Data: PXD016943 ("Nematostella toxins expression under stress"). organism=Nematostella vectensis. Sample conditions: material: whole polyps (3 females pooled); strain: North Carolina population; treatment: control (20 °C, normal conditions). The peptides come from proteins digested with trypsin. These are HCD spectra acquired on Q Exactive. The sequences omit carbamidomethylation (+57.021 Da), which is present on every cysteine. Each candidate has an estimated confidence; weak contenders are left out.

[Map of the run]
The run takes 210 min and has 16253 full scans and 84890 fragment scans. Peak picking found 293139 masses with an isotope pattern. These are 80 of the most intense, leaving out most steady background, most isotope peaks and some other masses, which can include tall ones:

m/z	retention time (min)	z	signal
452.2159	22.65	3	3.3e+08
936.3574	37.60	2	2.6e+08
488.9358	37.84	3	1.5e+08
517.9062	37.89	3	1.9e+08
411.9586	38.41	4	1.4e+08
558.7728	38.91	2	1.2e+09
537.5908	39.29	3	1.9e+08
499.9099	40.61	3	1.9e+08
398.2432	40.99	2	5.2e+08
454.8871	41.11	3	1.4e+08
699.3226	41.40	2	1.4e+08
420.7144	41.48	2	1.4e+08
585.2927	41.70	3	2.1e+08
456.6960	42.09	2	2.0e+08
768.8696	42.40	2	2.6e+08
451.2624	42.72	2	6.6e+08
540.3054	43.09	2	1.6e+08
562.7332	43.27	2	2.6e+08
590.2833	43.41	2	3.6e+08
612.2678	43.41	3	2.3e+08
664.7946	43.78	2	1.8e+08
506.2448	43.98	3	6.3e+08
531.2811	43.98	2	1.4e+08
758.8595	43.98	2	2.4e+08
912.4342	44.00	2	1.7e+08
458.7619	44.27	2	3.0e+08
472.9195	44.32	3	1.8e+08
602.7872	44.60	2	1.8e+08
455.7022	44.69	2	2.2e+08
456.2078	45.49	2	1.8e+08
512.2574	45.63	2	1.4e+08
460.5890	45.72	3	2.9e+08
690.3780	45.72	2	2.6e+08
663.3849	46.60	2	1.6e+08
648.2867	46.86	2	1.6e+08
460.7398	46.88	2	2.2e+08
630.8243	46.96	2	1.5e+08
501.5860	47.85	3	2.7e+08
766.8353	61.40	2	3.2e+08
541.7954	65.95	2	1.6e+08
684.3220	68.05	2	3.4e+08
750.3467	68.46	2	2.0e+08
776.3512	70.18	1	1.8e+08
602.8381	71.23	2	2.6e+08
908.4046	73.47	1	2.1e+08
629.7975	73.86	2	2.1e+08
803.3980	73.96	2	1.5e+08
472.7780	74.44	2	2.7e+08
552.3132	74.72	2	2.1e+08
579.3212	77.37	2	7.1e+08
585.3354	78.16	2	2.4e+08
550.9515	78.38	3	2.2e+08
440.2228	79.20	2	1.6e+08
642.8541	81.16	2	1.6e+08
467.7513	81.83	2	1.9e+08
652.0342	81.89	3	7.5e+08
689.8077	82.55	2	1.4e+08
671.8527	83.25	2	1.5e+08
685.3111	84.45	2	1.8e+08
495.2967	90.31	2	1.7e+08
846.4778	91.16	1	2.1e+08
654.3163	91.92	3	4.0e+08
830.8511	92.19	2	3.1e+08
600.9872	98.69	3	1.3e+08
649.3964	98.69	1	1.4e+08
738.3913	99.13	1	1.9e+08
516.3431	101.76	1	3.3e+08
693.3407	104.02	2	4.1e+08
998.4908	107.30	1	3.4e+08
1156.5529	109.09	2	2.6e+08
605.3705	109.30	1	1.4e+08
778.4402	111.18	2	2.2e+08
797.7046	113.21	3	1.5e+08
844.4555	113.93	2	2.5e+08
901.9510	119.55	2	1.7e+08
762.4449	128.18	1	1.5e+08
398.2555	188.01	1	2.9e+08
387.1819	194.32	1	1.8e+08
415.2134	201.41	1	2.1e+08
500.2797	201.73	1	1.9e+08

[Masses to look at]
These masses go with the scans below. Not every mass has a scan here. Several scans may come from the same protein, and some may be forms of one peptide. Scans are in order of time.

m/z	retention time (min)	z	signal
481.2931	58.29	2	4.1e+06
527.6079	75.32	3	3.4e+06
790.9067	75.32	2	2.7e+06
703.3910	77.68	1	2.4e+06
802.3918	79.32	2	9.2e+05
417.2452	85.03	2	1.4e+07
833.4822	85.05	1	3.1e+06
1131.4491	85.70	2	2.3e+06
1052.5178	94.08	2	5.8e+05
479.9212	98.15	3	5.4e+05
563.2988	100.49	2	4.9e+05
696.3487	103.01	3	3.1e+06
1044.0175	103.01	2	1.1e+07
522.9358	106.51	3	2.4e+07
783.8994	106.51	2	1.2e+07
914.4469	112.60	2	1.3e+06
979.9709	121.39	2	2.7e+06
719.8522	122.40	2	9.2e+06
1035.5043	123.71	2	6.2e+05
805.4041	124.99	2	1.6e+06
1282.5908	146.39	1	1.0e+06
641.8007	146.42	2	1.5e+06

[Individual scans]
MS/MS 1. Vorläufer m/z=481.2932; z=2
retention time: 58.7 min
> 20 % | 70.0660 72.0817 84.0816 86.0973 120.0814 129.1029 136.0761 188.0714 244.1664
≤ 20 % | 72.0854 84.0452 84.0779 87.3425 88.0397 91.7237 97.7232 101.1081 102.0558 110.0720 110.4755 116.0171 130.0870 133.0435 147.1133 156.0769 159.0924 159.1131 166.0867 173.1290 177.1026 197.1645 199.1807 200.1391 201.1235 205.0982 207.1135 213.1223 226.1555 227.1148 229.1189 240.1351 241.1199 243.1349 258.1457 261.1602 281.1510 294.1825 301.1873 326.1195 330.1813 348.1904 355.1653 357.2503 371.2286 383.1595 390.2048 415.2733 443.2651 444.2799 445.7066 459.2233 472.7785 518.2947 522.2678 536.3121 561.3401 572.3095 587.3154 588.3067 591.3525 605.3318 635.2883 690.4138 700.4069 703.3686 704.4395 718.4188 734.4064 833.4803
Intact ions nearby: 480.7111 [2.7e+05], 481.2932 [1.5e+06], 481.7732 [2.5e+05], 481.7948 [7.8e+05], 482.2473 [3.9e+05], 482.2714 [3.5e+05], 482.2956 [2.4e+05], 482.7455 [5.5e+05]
Peptide matches:
- KELFSIPK, firm
Ions assigned:
  70.07 Imm-P
  84.05 Imm-E-H2O
  84.08 Imm-K-NH3
  86.10 Imm-L/I
  101.11 a1
  102.06 Imm-E
  120.08 Imm-F
  129.10 y1-H2O
  130.09 y1-NH3
  147.11 y1
  173.13 int(SI-CO)
  201.12 int(SI)
  226.16 y2-H2O
  240.14 b2-H2O
  241.12 b2-NH3
  243.13 int(EL)
  244.17 y2
  258.15 b2
  261.16 int(LF)
  330.18 int(LFS-H2O)
  348.19 int(LFS)
  357.25 y3
  371.23 b3
  390.20 int(ELF)
  444.28 y4
  472.78 prec-NH3^2
  518.29 b4
  587.32 b5-H2O
  588.31 b5-NH3
  591.35 y5
  605.33 b5
  700.41 b6-H2O
  704.44 y6
  718.42 b6
  833.48 y7

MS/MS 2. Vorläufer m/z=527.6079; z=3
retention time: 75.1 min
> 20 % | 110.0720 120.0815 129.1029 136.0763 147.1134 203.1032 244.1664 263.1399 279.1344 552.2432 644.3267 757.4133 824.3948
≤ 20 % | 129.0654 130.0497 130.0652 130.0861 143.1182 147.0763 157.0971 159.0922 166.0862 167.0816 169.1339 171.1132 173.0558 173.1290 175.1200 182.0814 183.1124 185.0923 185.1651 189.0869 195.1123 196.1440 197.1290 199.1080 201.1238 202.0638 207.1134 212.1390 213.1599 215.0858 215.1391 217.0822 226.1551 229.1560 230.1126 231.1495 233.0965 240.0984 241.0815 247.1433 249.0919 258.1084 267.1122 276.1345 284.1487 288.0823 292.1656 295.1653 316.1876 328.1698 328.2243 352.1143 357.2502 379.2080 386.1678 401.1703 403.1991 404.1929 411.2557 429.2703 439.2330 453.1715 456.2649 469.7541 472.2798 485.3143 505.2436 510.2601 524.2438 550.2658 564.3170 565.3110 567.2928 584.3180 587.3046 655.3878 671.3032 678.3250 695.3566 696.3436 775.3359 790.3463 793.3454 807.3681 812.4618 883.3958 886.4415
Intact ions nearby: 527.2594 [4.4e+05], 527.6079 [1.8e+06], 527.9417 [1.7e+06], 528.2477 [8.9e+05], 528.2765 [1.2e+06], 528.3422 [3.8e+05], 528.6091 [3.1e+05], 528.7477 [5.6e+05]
Peptide matches:
- KYFQQEIGDDLPK, firm
Ions assigned:
  120.08 Imm-F
  129.10 y1-H2O
  130.09 y1-NH3
  136.08 Imm-Y
  147.11 y1
  226.16 y2-H2O
  244.17 y2
  284.15 b4^2
  288.08 int(GDD)
  292.17 b2
  357.25 y3
  379.21 y7^2
  386.17 int(QQE)
  401.17 int(IGDD)
  404.19 b6-NH3^2
  439.23 b3
  472.28 y4
  550.27 b4-NH3
  567.29 b4
  587.30 y5
  644.33 y6
  678.33 b5-NH3
  695.36 b5
  757.41 y7
  807.37 b6-NH3
  824.39 b6
  886.44 y8

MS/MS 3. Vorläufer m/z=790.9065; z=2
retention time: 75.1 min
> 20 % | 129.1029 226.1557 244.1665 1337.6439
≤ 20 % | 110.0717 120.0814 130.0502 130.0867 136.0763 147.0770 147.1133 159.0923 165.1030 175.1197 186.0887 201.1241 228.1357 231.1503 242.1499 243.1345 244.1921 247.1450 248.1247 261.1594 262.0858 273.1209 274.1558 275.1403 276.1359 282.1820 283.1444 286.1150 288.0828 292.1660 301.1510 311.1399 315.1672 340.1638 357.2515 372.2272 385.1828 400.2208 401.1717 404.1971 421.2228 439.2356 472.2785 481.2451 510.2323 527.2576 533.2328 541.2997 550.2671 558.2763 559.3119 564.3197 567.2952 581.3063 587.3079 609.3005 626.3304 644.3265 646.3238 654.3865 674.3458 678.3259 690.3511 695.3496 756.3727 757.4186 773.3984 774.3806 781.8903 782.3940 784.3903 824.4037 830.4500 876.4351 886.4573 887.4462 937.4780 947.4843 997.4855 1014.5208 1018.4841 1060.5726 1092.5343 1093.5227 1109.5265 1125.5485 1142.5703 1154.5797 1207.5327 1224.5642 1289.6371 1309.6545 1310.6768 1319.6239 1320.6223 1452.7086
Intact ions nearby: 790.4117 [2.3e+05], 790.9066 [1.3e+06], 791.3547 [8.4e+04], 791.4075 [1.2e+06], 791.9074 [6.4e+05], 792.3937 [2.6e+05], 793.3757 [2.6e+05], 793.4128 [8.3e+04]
Same neutral mass as scan 2, in a different charge state and at about the same time. Shared peaks include that scan's y1, y2, y3, y4, y5, y6, y7 and y8.
Peptide matches:
- KYFQQEIGDDLPK, firm
Ions assigned:
  120.08 Imm-F
  129.10 y1-H2O
  130.09 y1-NH3
  136.08 Imm-Y
  147.11 y1
  226.16 y2-H2O
  243.13 int(EI)
  244.17 y2
  274.16 b2-H2O
  275.14 b2-NH3
  276.14 int(FQ)
  283.14 int(YF-CO)
  288.08 int(GDD)
  292.17 b2
  311.14 int(YF)
  357.25 y3
  404.20 int(FQQ)
  421.22 b3-H2O
  439.24 b3
  472.28 y4
  550.27 b4-NH3
  567.30 b4
  587.31 y5
  644.33 y6
  678.33 b5-NH3
  695.35 b5
  757.42 y7
  781.89 prec-H2O^2
  782.39 prec-NH3^2
  824.40 b6
  886.46 y8
  937.48 b7
  997.49 y9-NH3
  1014.52 y9
  1109.53 b9
  1125.55 y10-NH3
  1142.57 y10
  1207.53 b10-NH3
  1224.56 b10
  1289.64 y11
  1309.65 a11
  1319.62 b11-H2O
  1320.62 b11-NH3
  1337.64 b11
  1452.71 y12

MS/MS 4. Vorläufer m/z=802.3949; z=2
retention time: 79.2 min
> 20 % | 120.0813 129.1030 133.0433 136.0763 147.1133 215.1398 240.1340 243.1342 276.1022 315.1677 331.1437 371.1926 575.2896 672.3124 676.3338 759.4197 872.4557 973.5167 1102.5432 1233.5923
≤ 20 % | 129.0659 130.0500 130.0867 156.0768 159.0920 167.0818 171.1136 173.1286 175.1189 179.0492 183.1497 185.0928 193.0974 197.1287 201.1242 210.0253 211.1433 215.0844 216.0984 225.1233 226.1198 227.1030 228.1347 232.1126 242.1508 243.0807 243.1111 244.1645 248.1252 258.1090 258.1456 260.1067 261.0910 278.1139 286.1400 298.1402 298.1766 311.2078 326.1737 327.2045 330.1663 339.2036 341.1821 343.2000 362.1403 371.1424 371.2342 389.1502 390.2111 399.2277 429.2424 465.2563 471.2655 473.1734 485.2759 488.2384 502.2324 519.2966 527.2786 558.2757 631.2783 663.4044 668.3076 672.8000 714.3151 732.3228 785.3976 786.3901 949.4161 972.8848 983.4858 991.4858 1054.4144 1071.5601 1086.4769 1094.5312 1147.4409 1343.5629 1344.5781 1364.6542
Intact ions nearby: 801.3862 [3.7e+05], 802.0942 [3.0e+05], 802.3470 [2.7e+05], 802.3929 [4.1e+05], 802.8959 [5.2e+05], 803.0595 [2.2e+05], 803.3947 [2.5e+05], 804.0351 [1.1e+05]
Peptide matches:
- LEQMETPVTPEAMK, firm
Ions assigned:
  129.10 y1-H2O
  130.09 y1-NH3
  147.11 y1
  215.14 a2
  225.12 b2-H2O
  243.13 b2
  298.14 int(PEA)
  298.18 int(TPV)
  343.20 a3
  362.14 int(MET)
  371.19 b3
  389.15 int(EQM)
  502.23 b4
  575.29 y5
  631.28 b5
  672.31 y12-H2O^2
  676.33 y6
  714.32 b6-H2O
  732.32 b6
  872.46 y8
  973.52 y9
  1102.54 y10
  1233.59 y11

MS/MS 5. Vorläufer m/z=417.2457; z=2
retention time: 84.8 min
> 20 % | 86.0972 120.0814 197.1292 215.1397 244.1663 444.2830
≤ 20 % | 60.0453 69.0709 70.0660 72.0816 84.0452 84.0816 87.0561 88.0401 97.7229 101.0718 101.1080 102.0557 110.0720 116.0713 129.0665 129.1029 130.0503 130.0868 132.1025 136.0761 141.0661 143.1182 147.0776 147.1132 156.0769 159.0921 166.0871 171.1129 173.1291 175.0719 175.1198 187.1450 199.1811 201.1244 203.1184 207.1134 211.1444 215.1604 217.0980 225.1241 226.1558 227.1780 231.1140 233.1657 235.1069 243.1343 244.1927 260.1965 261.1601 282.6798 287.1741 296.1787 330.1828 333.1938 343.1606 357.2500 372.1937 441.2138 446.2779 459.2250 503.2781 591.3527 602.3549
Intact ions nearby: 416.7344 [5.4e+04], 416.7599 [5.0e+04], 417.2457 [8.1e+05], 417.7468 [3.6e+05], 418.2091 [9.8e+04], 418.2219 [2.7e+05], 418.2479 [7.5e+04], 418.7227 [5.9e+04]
Compared with scan 1, this peptide measures about 128.10 Da lighter. The peaks in common include scan 1's y1, y2, y3, y4 and y5. Moved by the same mass: scan 1's b3 to 243.13 (b2 here).
Peptide matches:
- ELFSIPK, firm
Ions assigned:
  60.05 Imm-S
  70.07 Imm-P
  84.05 Imm-E-H2O
  84.08 Imm-K-NH3
  86.10 Imm-L/I
  101.11 Imm-K
  102.06 a1
  120.08 Imm-F
  129.10 y1-H2O
  130.09 y1-NH3
  147.11 y1
  173.13 int(SI-CO)
  201.12 int(SI)
  207.11 int(FS-CO)
  211.14 int(IP)
  215.14 a2
  217.10 int(FS-H2O)
  225.12 b2-H2O
  226.16 y2-H2O
  233.17 int(LF-CO)
  235.11 int(FS)
  243.13 b2
  244.17 y2
  261.16 int(LF)
  287.17 y5-H2O^2
  296.18 y5^2
  357.25 y3
  372.19 b3-H2O
  444.28 y4
  459.23 b4-H2O
  591.35 y5

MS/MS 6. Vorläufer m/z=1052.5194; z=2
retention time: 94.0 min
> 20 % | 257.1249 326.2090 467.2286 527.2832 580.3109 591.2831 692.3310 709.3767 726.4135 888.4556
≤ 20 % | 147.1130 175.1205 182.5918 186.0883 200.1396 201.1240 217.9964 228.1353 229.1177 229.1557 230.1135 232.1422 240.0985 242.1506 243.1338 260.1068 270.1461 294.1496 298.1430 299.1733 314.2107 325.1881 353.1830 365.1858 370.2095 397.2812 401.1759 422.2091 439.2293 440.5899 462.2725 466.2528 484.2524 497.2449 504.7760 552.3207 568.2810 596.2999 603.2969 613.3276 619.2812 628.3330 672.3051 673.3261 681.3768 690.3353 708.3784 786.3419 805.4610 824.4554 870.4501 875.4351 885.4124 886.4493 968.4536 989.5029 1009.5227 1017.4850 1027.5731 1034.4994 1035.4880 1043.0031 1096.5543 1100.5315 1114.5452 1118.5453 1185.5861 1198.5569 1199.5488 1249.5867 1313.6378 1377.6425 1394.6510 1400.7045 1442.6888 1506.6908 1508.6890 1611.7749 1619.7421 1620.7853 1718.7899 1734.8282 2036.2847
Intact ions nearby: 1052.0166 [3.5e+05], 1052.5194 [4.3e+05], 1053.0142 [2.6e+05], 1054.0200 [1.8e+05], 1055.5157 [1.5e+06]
Peptide matches:
- QGALNLEQMETPVTPEAM[Oxidation]K picked at isotope +1, firm
Ions assigned:
  147.11 y1
  186.09 b2
  200.14 int(LN-CO)
  201.12 int(VT)
  228.14 int(LN)
  240.10 b3-NH3
  242.15 int(GAL)
  243.13 int(LE)
  257.12 b3
  260.11 int(QM)
  294.15 y2
  298.14 int(PEA)
  299.17 int(ALN)
  353.18 b4-NH3
  365.19 y3
  370.21 b4
  467.23 b5-NH3
  484.25 b5
  527.28 y5-CH4SO
  580.31 b6-NH3
  591.28 y5
  628.33 y6-CH4SO
  692.33 y6
  708.38 b7-H2O
  709.38 b7-H2O+i
  824.46 y8-CH4SO
  870.45 y8-H2O
  888.46 y8
  968.45 b9-NH3
  989.50 y9
  1043.00 prec-H2O^2
  1100.53 y10-H2O
  1118.55 y10
  1185.59 y11-CH4SO
  1198.56 b11-NH3
  1249.59 y11
  1313.64 y12-CH4SO
  1377.64 y12
  1442.69 y13-CH4SO
  1506.69 y13

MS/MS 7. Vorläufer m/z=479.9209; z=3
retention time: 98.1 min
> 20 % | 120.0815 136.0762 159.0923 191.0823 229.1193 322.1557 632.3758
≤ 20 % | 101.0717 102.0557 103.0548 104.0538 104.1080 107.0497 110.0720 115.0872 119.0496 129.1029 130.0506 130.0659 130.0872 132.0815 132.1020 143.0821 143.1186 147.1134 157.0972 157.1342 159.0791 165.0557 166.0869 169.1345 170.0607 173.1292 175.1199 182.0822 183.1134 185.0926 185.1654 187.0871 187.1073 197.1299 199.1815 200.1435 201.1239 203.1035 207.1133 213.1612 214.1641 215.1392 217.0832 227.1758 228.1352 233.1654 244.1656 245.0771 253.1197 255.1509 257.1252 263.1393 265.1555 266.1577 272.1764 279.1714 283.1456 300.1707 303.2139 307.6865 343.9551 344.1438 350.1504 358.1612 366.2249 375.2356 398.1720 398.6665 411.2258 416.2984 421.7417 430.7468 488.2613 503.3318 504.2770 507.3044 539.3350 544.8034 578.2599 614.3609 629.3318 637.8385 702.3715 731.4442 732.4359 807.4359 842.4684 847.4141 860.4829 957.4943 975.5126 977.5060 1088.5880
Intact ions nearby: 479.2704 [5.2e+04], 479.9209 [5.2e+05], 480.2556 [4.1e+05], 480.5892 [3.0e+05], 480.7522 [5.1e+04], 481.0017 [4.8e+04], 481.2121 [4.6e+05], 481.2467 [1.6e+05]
Peptide matches:
- YWLDEVESLRK, firm
Ions assigned:
  102.06 Imm-E
  129.10 y1-H2O
  130.09 y1-NH3
  136.08 Imm-Y
  147.11 y1
  159.09 Imm-W
  173.13 int(SL-CO)
  183.11 int(SL-H2O)
  201.12 int(SL)
  217.08 int(ES)
  229.12 int(LD)
  245.08 int(DE)
  272.18 int(WL-CO)
  300.17 int(WL)
  303.21 y2
  307.69 y5-H2O^2
  322.16 a2
  344.14 int(DEV)
  350.15 b2
  358.16 int(LDE)
  366.22 y6^2
  416.30 y3
  421.74 y7-H2O^2
  430.75 y7^2
  488.26 y8^2
  503.33 y4
  544.80 y9^2
  578.26 b4
  614.36 y5-H2O
  629.33 y10-NH3^2
  632.38 y5
  637.84 y10^2
  731.44 y6
  842.47 y7-H2O
  860.48 y7
  957.49 y8-H2O
  975.51 y8
  1088.59 y9

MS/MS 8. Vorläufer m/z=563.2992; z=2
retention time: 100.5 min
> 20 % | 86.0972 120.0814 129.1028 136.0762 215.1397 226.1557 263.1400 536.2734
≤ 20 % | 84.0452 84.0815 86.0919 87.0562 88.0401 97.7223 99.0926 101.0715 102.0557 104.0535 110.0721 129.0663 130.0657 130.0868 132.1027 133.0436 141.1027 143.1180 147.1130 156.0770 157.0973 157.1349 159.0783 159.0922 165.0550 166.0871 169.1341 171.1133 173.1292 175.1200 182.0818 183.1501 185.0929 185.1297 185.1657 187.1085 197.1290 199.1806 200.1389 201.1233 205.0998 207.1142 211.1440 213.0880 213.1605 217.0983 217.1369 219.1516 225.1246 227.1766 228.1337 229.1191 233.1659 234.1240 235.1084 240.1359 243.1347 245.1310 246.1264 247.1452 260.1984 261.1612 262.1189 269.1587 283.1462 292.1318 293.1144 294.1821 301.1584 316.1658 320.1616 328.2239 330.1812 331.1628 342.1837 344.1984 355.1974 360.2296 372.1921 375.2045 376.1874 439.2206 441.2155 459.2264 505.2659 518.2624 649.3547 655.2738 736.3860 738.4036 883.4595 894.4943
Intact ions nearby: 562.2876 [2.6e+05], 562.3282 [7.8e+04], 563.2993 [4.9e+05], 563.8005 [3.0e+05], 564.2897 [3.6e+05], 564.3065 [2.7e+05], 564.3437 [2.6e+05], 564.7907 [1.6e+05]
Against scan 5, this peptide measures about 292.11 Da heavier. Shared peaks include that scan's b2. Shifted by that mass: scan 5's y1 to 439.22 (y3 here), y2 to 536.27 (y4 here), y3 to 649.35 (y5 here), y4 to 736.39 (y6 here), y5 to 883.46 (y7 here).
Peptide matches:
- ELFSIPKEY, firm
Ions assigned:
  84.05 Imm-E-H2O
  84.08 Imm-K-NH3
  86.10 Imm-L/I
  102.06 a1
  120.08 Imm-F
  136.08 Imm-Y
  173.13 int(SI-CO)
  182.08 y1
  183.15 int(IP-CO)
  201.12 int(SI)
  207.11 int(FS-CO)
  211.14 int(IP)
  215.14 a2
  217.10 int(FS-H2O)
  225.12 b2-H2O
  226.16 int(PK)
  233.17 int(LF-CO)
  235.11 int(FS)
  243.13 b2
  261.16 int(LF)
  293.11 y2-H2O
  355.20 int(PKE)
  372.19 b3-H2O
  439.22 y3
  459.23 b4-H2O
  518.26 y4-H2O
  536.27 y4
  649.35 y5
  736.39 y6
  883.46 y7

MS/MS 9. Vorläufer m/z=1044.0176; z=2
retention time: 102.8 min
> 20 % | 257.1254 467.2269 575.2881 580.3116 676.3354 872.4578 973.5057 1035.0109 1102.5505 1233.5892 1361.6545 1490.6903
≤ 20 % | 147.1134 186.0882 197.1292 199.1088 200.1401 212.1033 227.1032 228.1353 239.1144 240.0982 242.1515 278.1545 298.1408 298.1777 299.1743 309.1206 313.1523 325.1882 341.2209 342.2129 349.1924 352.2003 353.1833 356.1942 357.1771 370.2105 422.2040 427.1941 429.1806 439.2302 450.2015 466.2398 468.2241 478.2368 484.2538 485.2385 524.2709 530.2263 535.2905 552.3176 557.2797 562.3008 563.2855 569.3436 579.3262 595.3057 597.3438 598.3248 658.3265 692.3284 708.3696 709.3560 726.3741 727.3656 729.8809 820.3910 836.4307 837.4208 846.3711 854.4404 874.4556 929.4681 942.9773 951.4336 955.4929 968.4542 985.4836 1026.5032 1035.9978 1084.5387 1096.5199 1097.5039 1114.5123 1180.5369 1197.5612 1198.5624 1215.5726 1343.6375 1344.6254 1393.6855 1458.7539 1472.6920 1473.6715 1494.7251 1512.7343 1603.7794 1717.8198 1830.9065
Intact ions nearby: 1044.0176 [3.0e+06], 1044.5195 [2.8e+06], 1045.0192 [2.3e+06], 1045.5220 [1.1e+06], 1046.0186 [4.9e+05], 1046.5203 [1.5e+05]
Compared with scan 4, the neutral mass is about 483.25 Da heavier. The peaks in common include scan 4's y1, y5, y6, y8, y9, y10 and y11. Shifted by that mass: scan 4's b2 to 726.37 (b7 here), b3 to 854.44 (b8 here), b4 to 985.48 (b9 here), b6 to 1215.57 (b11 here).
Peptide matches:
- QGALNLEQMETPVTPEAMK, firm
Ions assigned:
  147.11 y1
  186.09 b2
  197.13 int(PV)
  199.11 int(TP)
  200.14 int(LN-CO)
  227.10 int(PE)
  228.14 int(LN)
  239.11 b3-H2O
  240.10 b3-NH3
  242.15 int(GAL)
  257.13 b3
  278.15 y2
  298.14 int(PEA)
  298.18 int(TPV)
  299.17 int(ALN)
  341.22 int(LNL)
  342.21 a4
  349.19 y3
  352.20 b4-H2O
  353.18 b4-NH3
  356.19 int(GALN)
  357.18 int(NLE)
  370.21 b4
  429.18 int(PEAM)
  466.24 b5-H2O
  467.23 b5-NH3
  478.24 y4
  484.25 b5
  485.24 int(NLEQ)
  524.27 int(PVTPE)
  557.28 y5-H2O
  569.34 a6
  575.29 y5
  579.33 b6-H2O
  580.31 b6-NH3
  597.34 b6
  658.33 y6-H2O
  676.34 y6
  708.37 b7-H2O
  709.36 b7-NH3
  726.37 b7
  836.43 b8-H2O
  837.42 b8-NH3
  854.44 b8
  872.46 y8
  955.49 y9-H2O
  968.45 b9-NH3
  973.51 y9
  985.48 b9
  1035.01 prec-H2O^2
  1084.54 y10-H2O
  1096.52 b10-H2O
  1097.50 b10-NH3
  1102.55 y10
  1197.56 b11-H2O
  1198.56 b11-H2O+i
  1215.57 b11
  1233.59 y11
  1343.64 y12-H2O
  1344.63 y12-NH3
  1361.65 y12
  1393.69 b13-H2O
  1472.69 y13-H2O
  1473.67 y13-NH3
  1490.69 y13
  1494.73 b14-H2O
  1512.73 b14
  1603.78 y14
  1717.82 y15
  1830.91 y16

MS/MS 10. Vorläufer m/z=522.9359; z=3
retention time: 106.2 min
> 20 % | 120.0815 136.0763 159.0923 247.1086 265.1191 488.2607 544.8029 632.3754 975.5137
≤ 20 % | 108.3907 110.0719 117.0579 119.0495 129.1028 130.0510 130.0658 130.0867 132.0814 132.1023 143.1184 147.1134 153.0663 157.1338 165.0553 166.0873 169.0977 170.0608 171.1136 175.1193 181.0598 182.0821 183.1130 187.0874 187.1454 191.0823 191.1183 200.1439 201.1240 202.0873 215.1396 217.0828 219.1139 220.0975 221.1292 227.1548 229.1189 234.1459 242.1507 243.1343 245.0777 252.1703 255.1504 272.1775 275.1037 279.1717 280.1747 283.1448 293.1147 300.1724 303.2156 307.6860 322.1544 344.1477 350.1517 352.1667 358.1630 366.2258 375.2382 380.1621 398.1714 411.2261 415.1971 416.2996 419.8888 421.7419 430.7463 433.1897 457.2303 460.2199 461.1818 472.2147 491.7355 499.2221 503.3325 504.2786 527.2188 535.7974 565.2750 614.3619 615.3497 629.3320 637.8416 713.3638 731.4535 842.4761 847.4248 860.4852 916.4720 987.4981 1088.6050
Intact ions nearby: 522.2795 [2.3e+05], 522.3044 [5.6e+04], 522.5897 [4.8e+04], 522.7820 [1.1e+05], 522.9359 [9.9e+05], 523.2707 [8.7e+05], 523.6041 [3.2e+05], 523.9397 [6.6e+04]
Relative to scan 7, the neutral mass is about 129.04 Da heavier. Shared peaks include that scan's y6^2, y7, y7^2, y8, y8^2, y9, y9^2 and y10^2.
Peptide matches:
- EYWLDEVESLRK, firm
Ions assigned:
  129.10 y1-H2O
  130.09 y1-NH3
  136.08 Imm-Y
  147.11 y1
  159.09 Imm-W
  183.11 int(SL-H2O)
  201.12 int(SL)
  217.08 int(ES)
  229.12 int(LD)
  245.08 int(DE)
  252.17 y4^2
  265.12 a2
  272.18 int(WL-CO)
  275.10 b2-H2O
  293.11 b2
  300.17 int(WL)
  303.22 y2
  307.69 y5-H2O^2
  322.15 int(YW-CO)
  344.15 int(DEV)
  350.15 int(YW)
  358.16 int(LDE)
  366.23 y6^2
  415.20 int(WLD)
  416.30 y3
  421.74 y7-H2O^2
  430.75 y7^2
  457.23 int(LDEV)
  461.18 b3-H2O
  488.26 y8^2
  503.33 y4
  535.80 y9-H2O^2
  544.80 y9^2
  614.36 y5-H2O
  615.35 y5-NH3
  629.33 y10-NH3^2
  632.38 y5
  637.84 y10^2
  842.48 y7-H2O
  860.49 y7
  975.51 y8
  1088.61 y9

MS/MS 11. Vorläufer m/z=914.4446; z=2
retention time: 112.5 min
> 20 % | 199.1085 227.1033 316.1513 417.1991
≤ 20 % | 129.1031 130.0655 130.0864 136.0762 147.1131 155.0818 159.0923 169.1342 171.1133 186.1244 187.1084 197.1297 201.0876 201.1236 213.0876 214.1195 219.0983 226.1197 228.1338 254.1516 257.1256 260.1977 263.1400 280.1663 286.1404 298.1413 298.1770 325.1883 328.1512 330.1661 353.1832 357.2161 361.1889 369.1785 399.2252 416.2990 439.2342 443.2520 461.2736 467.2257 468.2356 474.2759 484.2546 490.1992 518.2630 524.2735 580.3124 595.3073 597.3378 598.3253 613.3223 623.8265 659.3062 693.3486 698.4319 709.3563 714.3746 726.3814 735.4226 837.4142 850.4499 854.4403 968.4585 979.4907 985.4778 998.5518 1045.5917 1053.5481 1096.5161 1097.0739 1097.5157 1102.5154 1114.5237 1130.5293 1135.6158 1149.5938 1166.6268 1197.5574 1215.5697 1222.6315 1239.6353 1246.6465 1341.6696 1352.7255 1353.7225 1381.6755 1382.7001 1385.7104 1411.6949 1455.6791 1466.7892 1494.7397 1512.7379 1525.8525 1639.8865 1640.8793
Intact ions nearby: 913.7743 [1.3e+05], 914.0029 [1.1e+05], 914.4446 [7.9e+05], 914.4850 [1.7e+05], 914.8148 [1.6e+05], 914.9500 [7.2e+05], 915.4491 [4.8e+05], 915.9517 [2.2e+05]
Compared with scan 9, this peptide measures about 259.15 Da lighter. The peaks in common include that scan's b3, b5, b6, b7, b8, b9, b11 and b14. Moved by the same mass: scan 9's y5 to 316.15 (y3 here), y6 to 417.20 (y4 here), y8 to 613.32 (y6 here), y9 to 714.37 (y7 here), y12 to 1102.52 (y10 here).
Peptide matches:
- QGALNLEQMETPVTPEA, firm
Ions assigned:
  169.13 int(PV-CO)
  171.11 int(TP-CO)
  197.13 int(PV)
  199.11 int(TP)
  201.09 y2-H2O
  201.12 int(VT)
  219.10 y2
  227.10 int(PE)
  228.13 int(LN)
  257.13 b3
  280.17 int(TPV-H2O)
  298.14 y3-H2O
  298.18 int(TPV)
  316.15 y3
  328.15 int(ETP)
  353.18 b4-NH3
  399.23 int(TPVT)
  417.20 y4
  467.23 b5-NH3
  484.25 b5
  490.20 int(QMET)
  524.27 int(PVTPE)
  580.31 b6-NH3
  595.31 y6-H2O
  597.34 b6
  613.32 y6
  709.36 b7-NH3
  714.37 y7
  726.38 b7
  837.41 b8-NH3
  854.44 b8
  968.46 b9-NH3
  985.48 b9
  1096.52 b10-H2O
  1102.52 y10
  1114.52 b10
  1197.56 b11-H2O
  1215.57 b11
  1411.69 b13
  1494.74 b14-H2O
  1512.74 b14

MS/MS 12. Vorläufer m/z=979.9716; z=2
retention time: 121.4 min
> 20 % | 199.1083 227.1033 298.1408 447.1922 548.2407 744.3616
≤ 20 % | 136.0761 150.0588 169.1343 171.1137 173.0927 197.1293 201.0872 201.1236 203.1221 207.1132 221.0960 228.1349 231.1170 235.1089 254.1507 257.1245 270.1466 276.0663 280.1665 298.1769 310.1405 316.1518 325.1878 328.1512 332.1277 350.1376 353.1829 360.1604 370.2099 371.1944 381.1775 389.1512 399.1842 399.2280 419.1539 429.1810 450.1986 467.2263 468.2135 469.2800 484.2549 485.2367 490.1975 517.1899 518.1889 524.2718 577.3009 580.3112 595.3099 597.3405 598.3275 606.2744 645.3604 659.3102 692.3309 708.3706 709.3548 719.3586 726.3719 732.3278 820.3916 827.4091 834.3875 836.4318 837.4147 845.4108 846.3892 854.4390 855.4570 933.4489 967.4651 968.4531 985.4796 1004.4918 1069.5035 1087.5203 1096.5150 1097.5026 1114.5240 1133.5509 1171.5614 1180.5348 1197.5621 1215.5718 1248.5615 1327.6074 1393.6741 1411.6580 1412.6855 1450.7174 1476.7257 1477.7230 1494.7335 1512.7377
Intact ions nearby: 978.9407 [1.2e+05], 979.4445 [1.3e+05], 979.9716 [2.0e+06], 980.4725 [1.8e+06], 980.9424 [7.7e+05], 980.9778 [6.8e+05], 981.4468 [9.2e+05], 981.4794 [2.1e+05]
Compared with scan 9, this peptide measures about 128.09 Da lighter. The peaks in common include that scan's b3, b4, b5, b6, b8, b9, b11 and b14. Shifted by that mass: scan 9's y2 to 150.06 (y1 here), y3 to 221.10 (y2 here), y4 to 350.14 (y3 here), y5 to 447.19 (y4 here), y6 to 548.24 (y5 here).
Peptide matches:
- QGALNLEQMETPVTPEAM, firm
Ions assigned:
  150.06 y1
  169.13 int(PV-CO)
  171.11 int(TP-CO)
  173.09 int(EA-CO)
  197.13 int(PV)
  199.11 int(TP)
  201.09 int(EA)
  201.12 int(VT)
  221.10 y2
  227.10 int(PE)
  228.13 int(LN)
  257.12 b3
  280.17 int(TPV-H2O)
  298.14 int(PEA)
  298.18 int(TPV)
  310.14 int(ETP-H2O)
  328.15 int(ETP)
  332.13 y3-H2O
  350.14 y3
  353.18 b4-NH3
  370.21 b4
  371.19 int(LEQ)
  389.15 int(EQM)
  399.23 int(TPVT)
  429.18 y4-H2O
  447.19 y4
  467.23 b5-NH3
  484.25 b5
  485.24 int(NLEQ)
  490.20 int(QMET)
  524.27 int(PVTPE)
  548.24 y5
  580.31 b6-NH3
  595.31 int(PVTPEA)
  597.34 b6
  708.37 b7-H2O
  709.35 b7-NH3
  744.36 y7
  836.43 b8-H2O
  837.41 b8-NH3
  845.41 y8
  854.44 b8
  967.47 b9-H2O
  968.45 b9-NH3
  985.48 b9
  1096.52 b10-H2O
  1097.50 b10-NH3
  1114.52 b10
  1197.56 b11-H2O
  1215.57 b11
  1393.67 b13-H2O
  1494.73 b14-H2O
  1512.74 b14

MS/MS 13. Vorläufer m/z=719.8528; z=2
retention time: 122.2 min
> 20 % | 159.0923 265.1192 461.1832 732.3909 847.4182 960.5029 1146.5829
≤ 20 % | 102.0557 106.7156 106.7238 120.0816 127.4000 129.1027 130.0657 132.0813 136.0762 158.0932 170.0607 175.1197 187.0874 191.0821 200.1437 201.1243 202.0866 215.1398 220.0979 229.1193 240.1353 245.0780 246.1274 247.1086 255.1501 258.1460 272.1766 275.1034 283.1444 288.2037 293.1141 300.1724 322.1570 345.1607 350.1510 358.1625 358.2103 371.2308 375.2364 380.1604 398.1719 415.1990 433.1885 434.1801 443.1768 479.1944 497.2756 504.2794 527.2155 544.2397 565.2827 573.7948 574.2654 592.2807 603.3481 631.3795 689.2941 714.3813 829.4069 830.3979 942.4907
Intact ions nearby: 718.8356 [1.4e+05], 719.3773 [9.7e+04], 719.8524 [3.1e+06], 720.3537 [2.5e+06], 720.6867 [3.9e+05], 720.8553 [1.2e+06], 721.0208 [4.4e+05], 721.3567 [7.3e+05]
Against scan 10, the neutral mass is about 128.09 Da lighter. The peaks in common include that scan's b2. Shifted by that mass: that scan's y2 to 175.12 (y1 here), y3 to 288.20 (y2 here), y4 to 375.24 (y3 here), y5 to 504.28 (y4 here), y7 to 732.39 (y6 here).
Peptide matches:
- EYWLDEVESLR, firm
Ions assigned:
  102.06 a1
  136.08 Imm-Y
  158.09 y1-NH3
  159.09 Imm-W
  175.12 y1
  201.12 int(SL)
  229.12 int(LD)
  245.08 int(DE)
  265.12 a2
  272.18 int(WL-CO)
  275.10 b2-H2O
  288.20 y2
  293.11 b2
  300.17 int(WL)
  322.16 int(YW-CO)
  350.15 int(YW)
  358.16 int(LDE)
  358.21 y3-NH3
  375.24 y3
  415.20 int(WLD)
  461.18 b3-H2O
  479.19 b3
  504.28 y4
  544.24 int(WLDE)
  565.28 y9-NH3^2
  573.79 y9^2
  574.27 b4-H2O
  592.28 b4
  603.35 y5
  689.29 b5-H2O
  714.38 y6-H2O
  732.39 y6
  829.41 y7-H2O
  830.40 y7-NH3
  847.42 y7
  942.49 y8-H2O
  960.50 y8
  1146.58 y9

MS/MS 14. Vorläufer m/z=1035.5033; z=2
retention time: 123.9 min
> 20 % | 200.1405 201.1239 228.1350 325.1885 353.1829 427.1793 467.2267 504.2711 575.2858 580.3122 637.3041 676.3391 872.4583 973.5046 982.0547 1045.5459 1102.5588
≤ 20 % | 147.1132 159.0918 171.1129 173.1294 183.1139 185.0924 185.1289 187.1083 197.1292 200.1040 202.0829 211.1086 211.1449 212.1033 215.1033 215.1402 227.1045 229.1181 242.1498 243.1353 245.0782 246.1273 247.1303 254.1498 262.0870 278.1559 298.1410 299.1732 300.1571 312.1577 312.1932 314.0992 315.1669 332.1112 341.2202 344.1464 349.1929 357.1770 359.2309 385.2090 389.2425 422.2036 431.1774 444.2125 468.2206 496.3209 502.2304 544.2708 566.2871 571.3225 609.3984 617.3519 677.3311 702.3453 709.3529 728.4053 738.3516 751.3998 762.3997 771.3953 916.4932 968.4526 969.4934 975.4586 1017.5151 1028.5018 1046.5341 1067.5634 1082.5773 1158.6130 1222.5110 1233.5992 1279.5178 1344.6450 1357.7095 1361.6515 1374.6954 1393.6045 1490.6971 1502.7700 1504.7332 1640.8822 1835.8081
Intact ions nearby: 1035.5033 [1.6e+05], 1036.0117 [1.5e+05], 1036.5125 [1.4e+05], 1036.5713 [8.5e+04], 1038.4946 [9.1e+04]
Relative to scan 9, this peptide measures about 17.03 Da lighter. Shared peaks include that scan's y5, y6, y8, y9, y10, y11, y12 and y13. Shifted by that mass: scan 9's b4 to 353.18, b5 to 467.23, b6 to 580.31, b7 to 709.35, b9 to 968.45.
Peptide matches:
- [Gln->pyro-Glu]-QGALNLEQMETPVTPEAMK, firm
Ions assigned:
  147.11 y1
  212.10 a3
  242.15 int(GAL)
  278.16 y2
  298.14 int(PEA)
  299.17 int(ALN)
  325.19 a4
  341.22 int(LNL)
  349.19 y3
  353.18 b4
  357.18 int(NLE)
  467.23 b5
  575.29 y5
  580.31 b6
  676.34 y6
  709.35 b7
  872.46 y8
  968.45 b9
  973.50 y9
  1102.56 y10
  1233.60 y11
  1361.65 y12
  1490.70 y13

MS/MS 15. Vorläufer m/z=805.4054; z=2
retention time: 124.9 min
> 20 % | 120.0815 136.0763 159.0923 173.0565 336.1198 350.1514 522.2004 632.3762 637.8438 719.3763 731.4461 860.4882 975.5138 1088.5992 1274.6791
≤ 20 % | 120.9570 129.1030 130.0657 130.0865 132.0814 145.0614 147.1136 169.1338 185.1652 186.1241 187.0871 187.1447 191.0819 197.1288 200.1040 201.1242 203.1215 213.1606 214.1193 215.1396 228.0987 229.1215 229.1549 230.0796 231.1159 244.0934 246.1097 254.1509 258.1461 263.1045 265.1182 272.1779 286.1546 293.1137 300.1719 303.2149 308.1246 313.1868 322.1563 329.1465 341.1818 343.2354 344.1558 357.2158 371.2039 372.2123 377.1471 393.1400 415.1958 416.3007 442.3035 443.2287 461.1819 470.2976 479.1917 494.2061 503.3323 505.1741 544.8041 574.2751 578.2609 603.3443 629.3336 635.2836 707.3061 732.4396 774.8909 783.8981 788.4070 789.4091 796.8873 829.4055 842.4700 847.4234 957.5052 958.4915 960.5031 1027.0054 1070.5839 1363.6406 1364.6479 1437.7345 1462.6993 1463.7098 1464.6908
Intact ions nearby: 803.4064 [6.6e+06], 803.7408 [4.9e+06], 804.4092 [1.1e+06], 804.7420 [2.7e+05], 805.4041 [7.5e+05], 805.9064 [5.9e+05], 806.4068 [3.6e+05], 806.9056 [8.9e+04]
Relative to scan 10, this peptide measures about 43.01 Da heavier. Shared peaks include scan 10's y3, y4, y5, y7, y8, y9, y9^2 and y10^2. Moved by the same mass: that scan's b2 to 336.12.
Peptide matches:
- [Carbamyl]-EYWLDEVESLRK, good
Ions assigned:
  129.10 y1-H2O
  130.09 y1-NH3
  136.08 Imm-Y
  145.06 a1
  147.11 y1
  159.09 Imm-W
  173.06 b1
  201.12 int(SL)
  229.12 int(LD)
  272.18 int(WL-CO)
  300.17 int(WL)
  303.21 y2
  308.12 a2
  322.16 int(YW-CO)
  336.12 b2
  350.15 int(YW)
  416.30 y3
  494.21 a3
  503.33 y4
  522.20 b3
  544.80 y9^2
  578.26 int(YWLD)
  629.33 y10-NH3^2
  632.38 y5
  635.28 b4
  637.84 y10^2
  719.38 y11^2
  731.45 y6
  796.89 prec-NH3^2
  842.47 y7-H2O
  860.49 y7
  957.51 y8-H2O
  958.49 y8-NH3
  975.51 y8
  1070.58 y9-H2O
  1088.60 y9
  1274.68 y10
  1437.73 y11

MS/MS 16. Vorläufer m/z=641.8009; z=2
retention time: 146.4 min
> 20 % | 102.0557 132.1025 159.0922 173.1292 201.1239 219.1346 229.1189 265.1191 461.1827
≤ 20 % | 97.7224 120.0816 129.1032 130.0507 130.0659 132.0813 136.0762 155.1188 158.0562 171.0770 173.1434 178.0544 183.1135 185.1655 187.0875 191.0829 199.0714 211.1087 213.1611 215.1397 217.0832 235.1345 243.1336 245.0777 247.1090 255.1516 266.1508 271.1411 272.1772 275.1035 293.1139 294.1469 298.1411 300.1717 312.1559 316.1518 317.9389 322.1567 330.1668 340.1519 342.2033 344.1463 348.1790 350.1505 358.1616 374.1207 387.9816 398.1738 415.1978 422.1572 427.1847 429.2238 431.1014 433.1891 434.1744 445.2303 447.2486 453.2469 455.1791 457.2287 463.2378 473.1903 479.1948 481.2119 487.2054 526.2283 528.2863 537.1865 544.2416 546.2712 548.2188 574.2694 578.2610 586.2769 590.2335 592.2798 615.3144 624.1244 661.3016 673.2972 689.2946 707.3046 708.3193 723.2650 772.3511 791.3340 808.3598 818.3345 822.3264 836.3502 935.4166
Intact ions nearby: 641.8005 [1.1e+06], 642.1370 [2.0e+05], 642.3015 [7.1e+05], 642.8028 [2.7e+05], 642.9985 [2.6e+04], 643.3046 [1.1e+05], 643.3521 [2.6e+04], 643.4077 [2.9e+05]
Against scan 13, this peptide measures about 156.10 Da lighter. Shared peaks include scan 13's b2, b3 and b4. Shifted by that mass: that scan's y2 to 132.10 (y1 here), y3 to 219.13 (y2 here), y4 to 348.18 (y3 here), y5 to 447.25 (y4 here).
Peptide matches:
- EYWLDEVESL, firm
Ions assigned:
  102.06 a1
  132.10 y1
  136.08 Imm-Y
  159.09 Imm-W
  199.07 int(ES-H2O)
  201.12 y2-H2O
  217.08 int(ES)
  219.13 y2
  229.12 int(LD)
  245.08 int(DE)
  265.12 a2
  272.18 int(WL-CO)
  275.10 b2-H2O
  293.11 b2
  298.14 int(VES-H2O)
  300.17 int(WL)
  316.15 int(VES)
  322.16 int(YW-CO)
  330.17 y3-H2O
  340.15 int(LDE-H2O)
  344.15 int(DEV)
  348.18 y3
  350.15 int(YW)
  358.16 int(LDE)
  415.20 int(WLD)
  447.25 y4
  457.23 int(LDEV)
  461.18 b3-H2O
  463.24 int(YWL)
  473.19 int(DEVE)
  479.19 b3
  544.24 int(WLDE)
  574.27 b4-H2O
  578.26 int(YWLD)
  592.28 b4
  689.29 b5-H2O
  707.30 b5
  808.36 a6
  818.33 b6-H2O
  836.35 b6
  935.42 b7

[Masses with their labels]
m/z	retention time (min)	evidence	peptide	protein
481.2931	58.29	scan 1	KELFSIPK	phosphoenolpyruvate carboxykinase (GTP) (A7S417)
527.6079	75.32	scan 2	KYFQQEIGDDLPK	phosphoenolpyruvate carboxykinase (GTP) (A7S417)
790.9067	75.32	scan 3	KYFQQEIGDDLPK	phosphoenolpyruvate carboxykinase (GTP) (A7S417)
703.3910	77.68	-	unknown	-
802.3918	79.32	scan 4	LEQMETPVTPEAMK	phosphoenolpyruvate carboxykinase (GTP) (A7S417)
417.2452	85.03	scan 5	ELFSIPK	phosphoenolpyruvate carboxykinase (GTP) (A7S417)
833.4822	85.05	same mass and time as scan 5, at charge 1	ELFSIPK	phosphoenolpyruvate carboxykinase (GTP) (A7S417)
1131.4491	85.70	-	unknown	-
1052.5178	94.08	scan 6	QGALNLEQMETPVTPEAM[Oxidation]K picked at isotope +1	phosphoenolpyruvate carboxykinase (GTP) (A7S417)
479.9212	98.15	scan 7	YWLDEVESLRK	phosphoenolpyruvate carboxykinase (GTP) (A7S417)
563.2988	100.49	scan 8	ELFSIPKEY	phosphoenolpyruvate carboxykinase (GTP) (A7S417)
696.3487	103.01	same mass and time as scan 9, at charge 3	QGALNLEQMETPVTPEAMK	phosphoenolpyruvate carboxykinase (GTP) (A7S417)
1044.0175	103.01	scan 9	QGALNLEQMETPVTPEAMK	phosphoenolpyruvate carboxykinase (GTP) (A7S417)
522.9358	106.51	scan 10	EYWLDEVESLRK	phosphoenolpyruvate carboxykinase (GTP) (A7S417)
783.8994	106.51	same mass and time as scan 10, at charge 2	EYWLDEVESLRK	phosphoenolpyruvate carboxykinase (GTP) (A7S417)
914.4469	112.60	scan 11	QGALNLEQMETPVTPEA	phosphoenolpyruvate carboxykinase (GTP) (A7S417)
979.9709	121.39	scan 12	QGALNLEQMETPVTPEAM	phosphoenolpyruvate carboxykinase (GTP) (A7S417)
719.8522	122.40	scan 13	EYWLDEVESLR	phosphoenolpyruvate carboxykinase (GTP) (A7S417)
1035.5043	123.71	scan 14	[Gln->pyro-Glu]-QGALNLEQMETPVTPEAMK	phosphoenolpyruvate carboxykinase (GTP) (A7S417)
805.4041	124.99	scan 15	[Carbamyl]-EYWLDEVESLRK	phosphoenolpyruvate carboxykinase (GTP) (A7S417)
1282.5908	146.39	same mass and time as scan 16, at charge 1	EYWLDEVESL	phosphoenolpyruvate carboxykinase (GTP) (A7S417)
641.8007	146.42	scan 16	EYWLDEVESL	phosphoenolpyruvate carboxykinase (GTP) (A7S417)

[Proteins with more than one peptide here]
- Scans 1, 2, 3, 4, 5, 6, 7, 8, 9, 10, 11, 12, 13, 14, 15 and 16: 12 peptides of phosphoenolpyruvate carboxykinase (GTP) (NEMVEDRAFT_v1g166171, A7S417). These scans cover residues 561-610 of its 627 residues.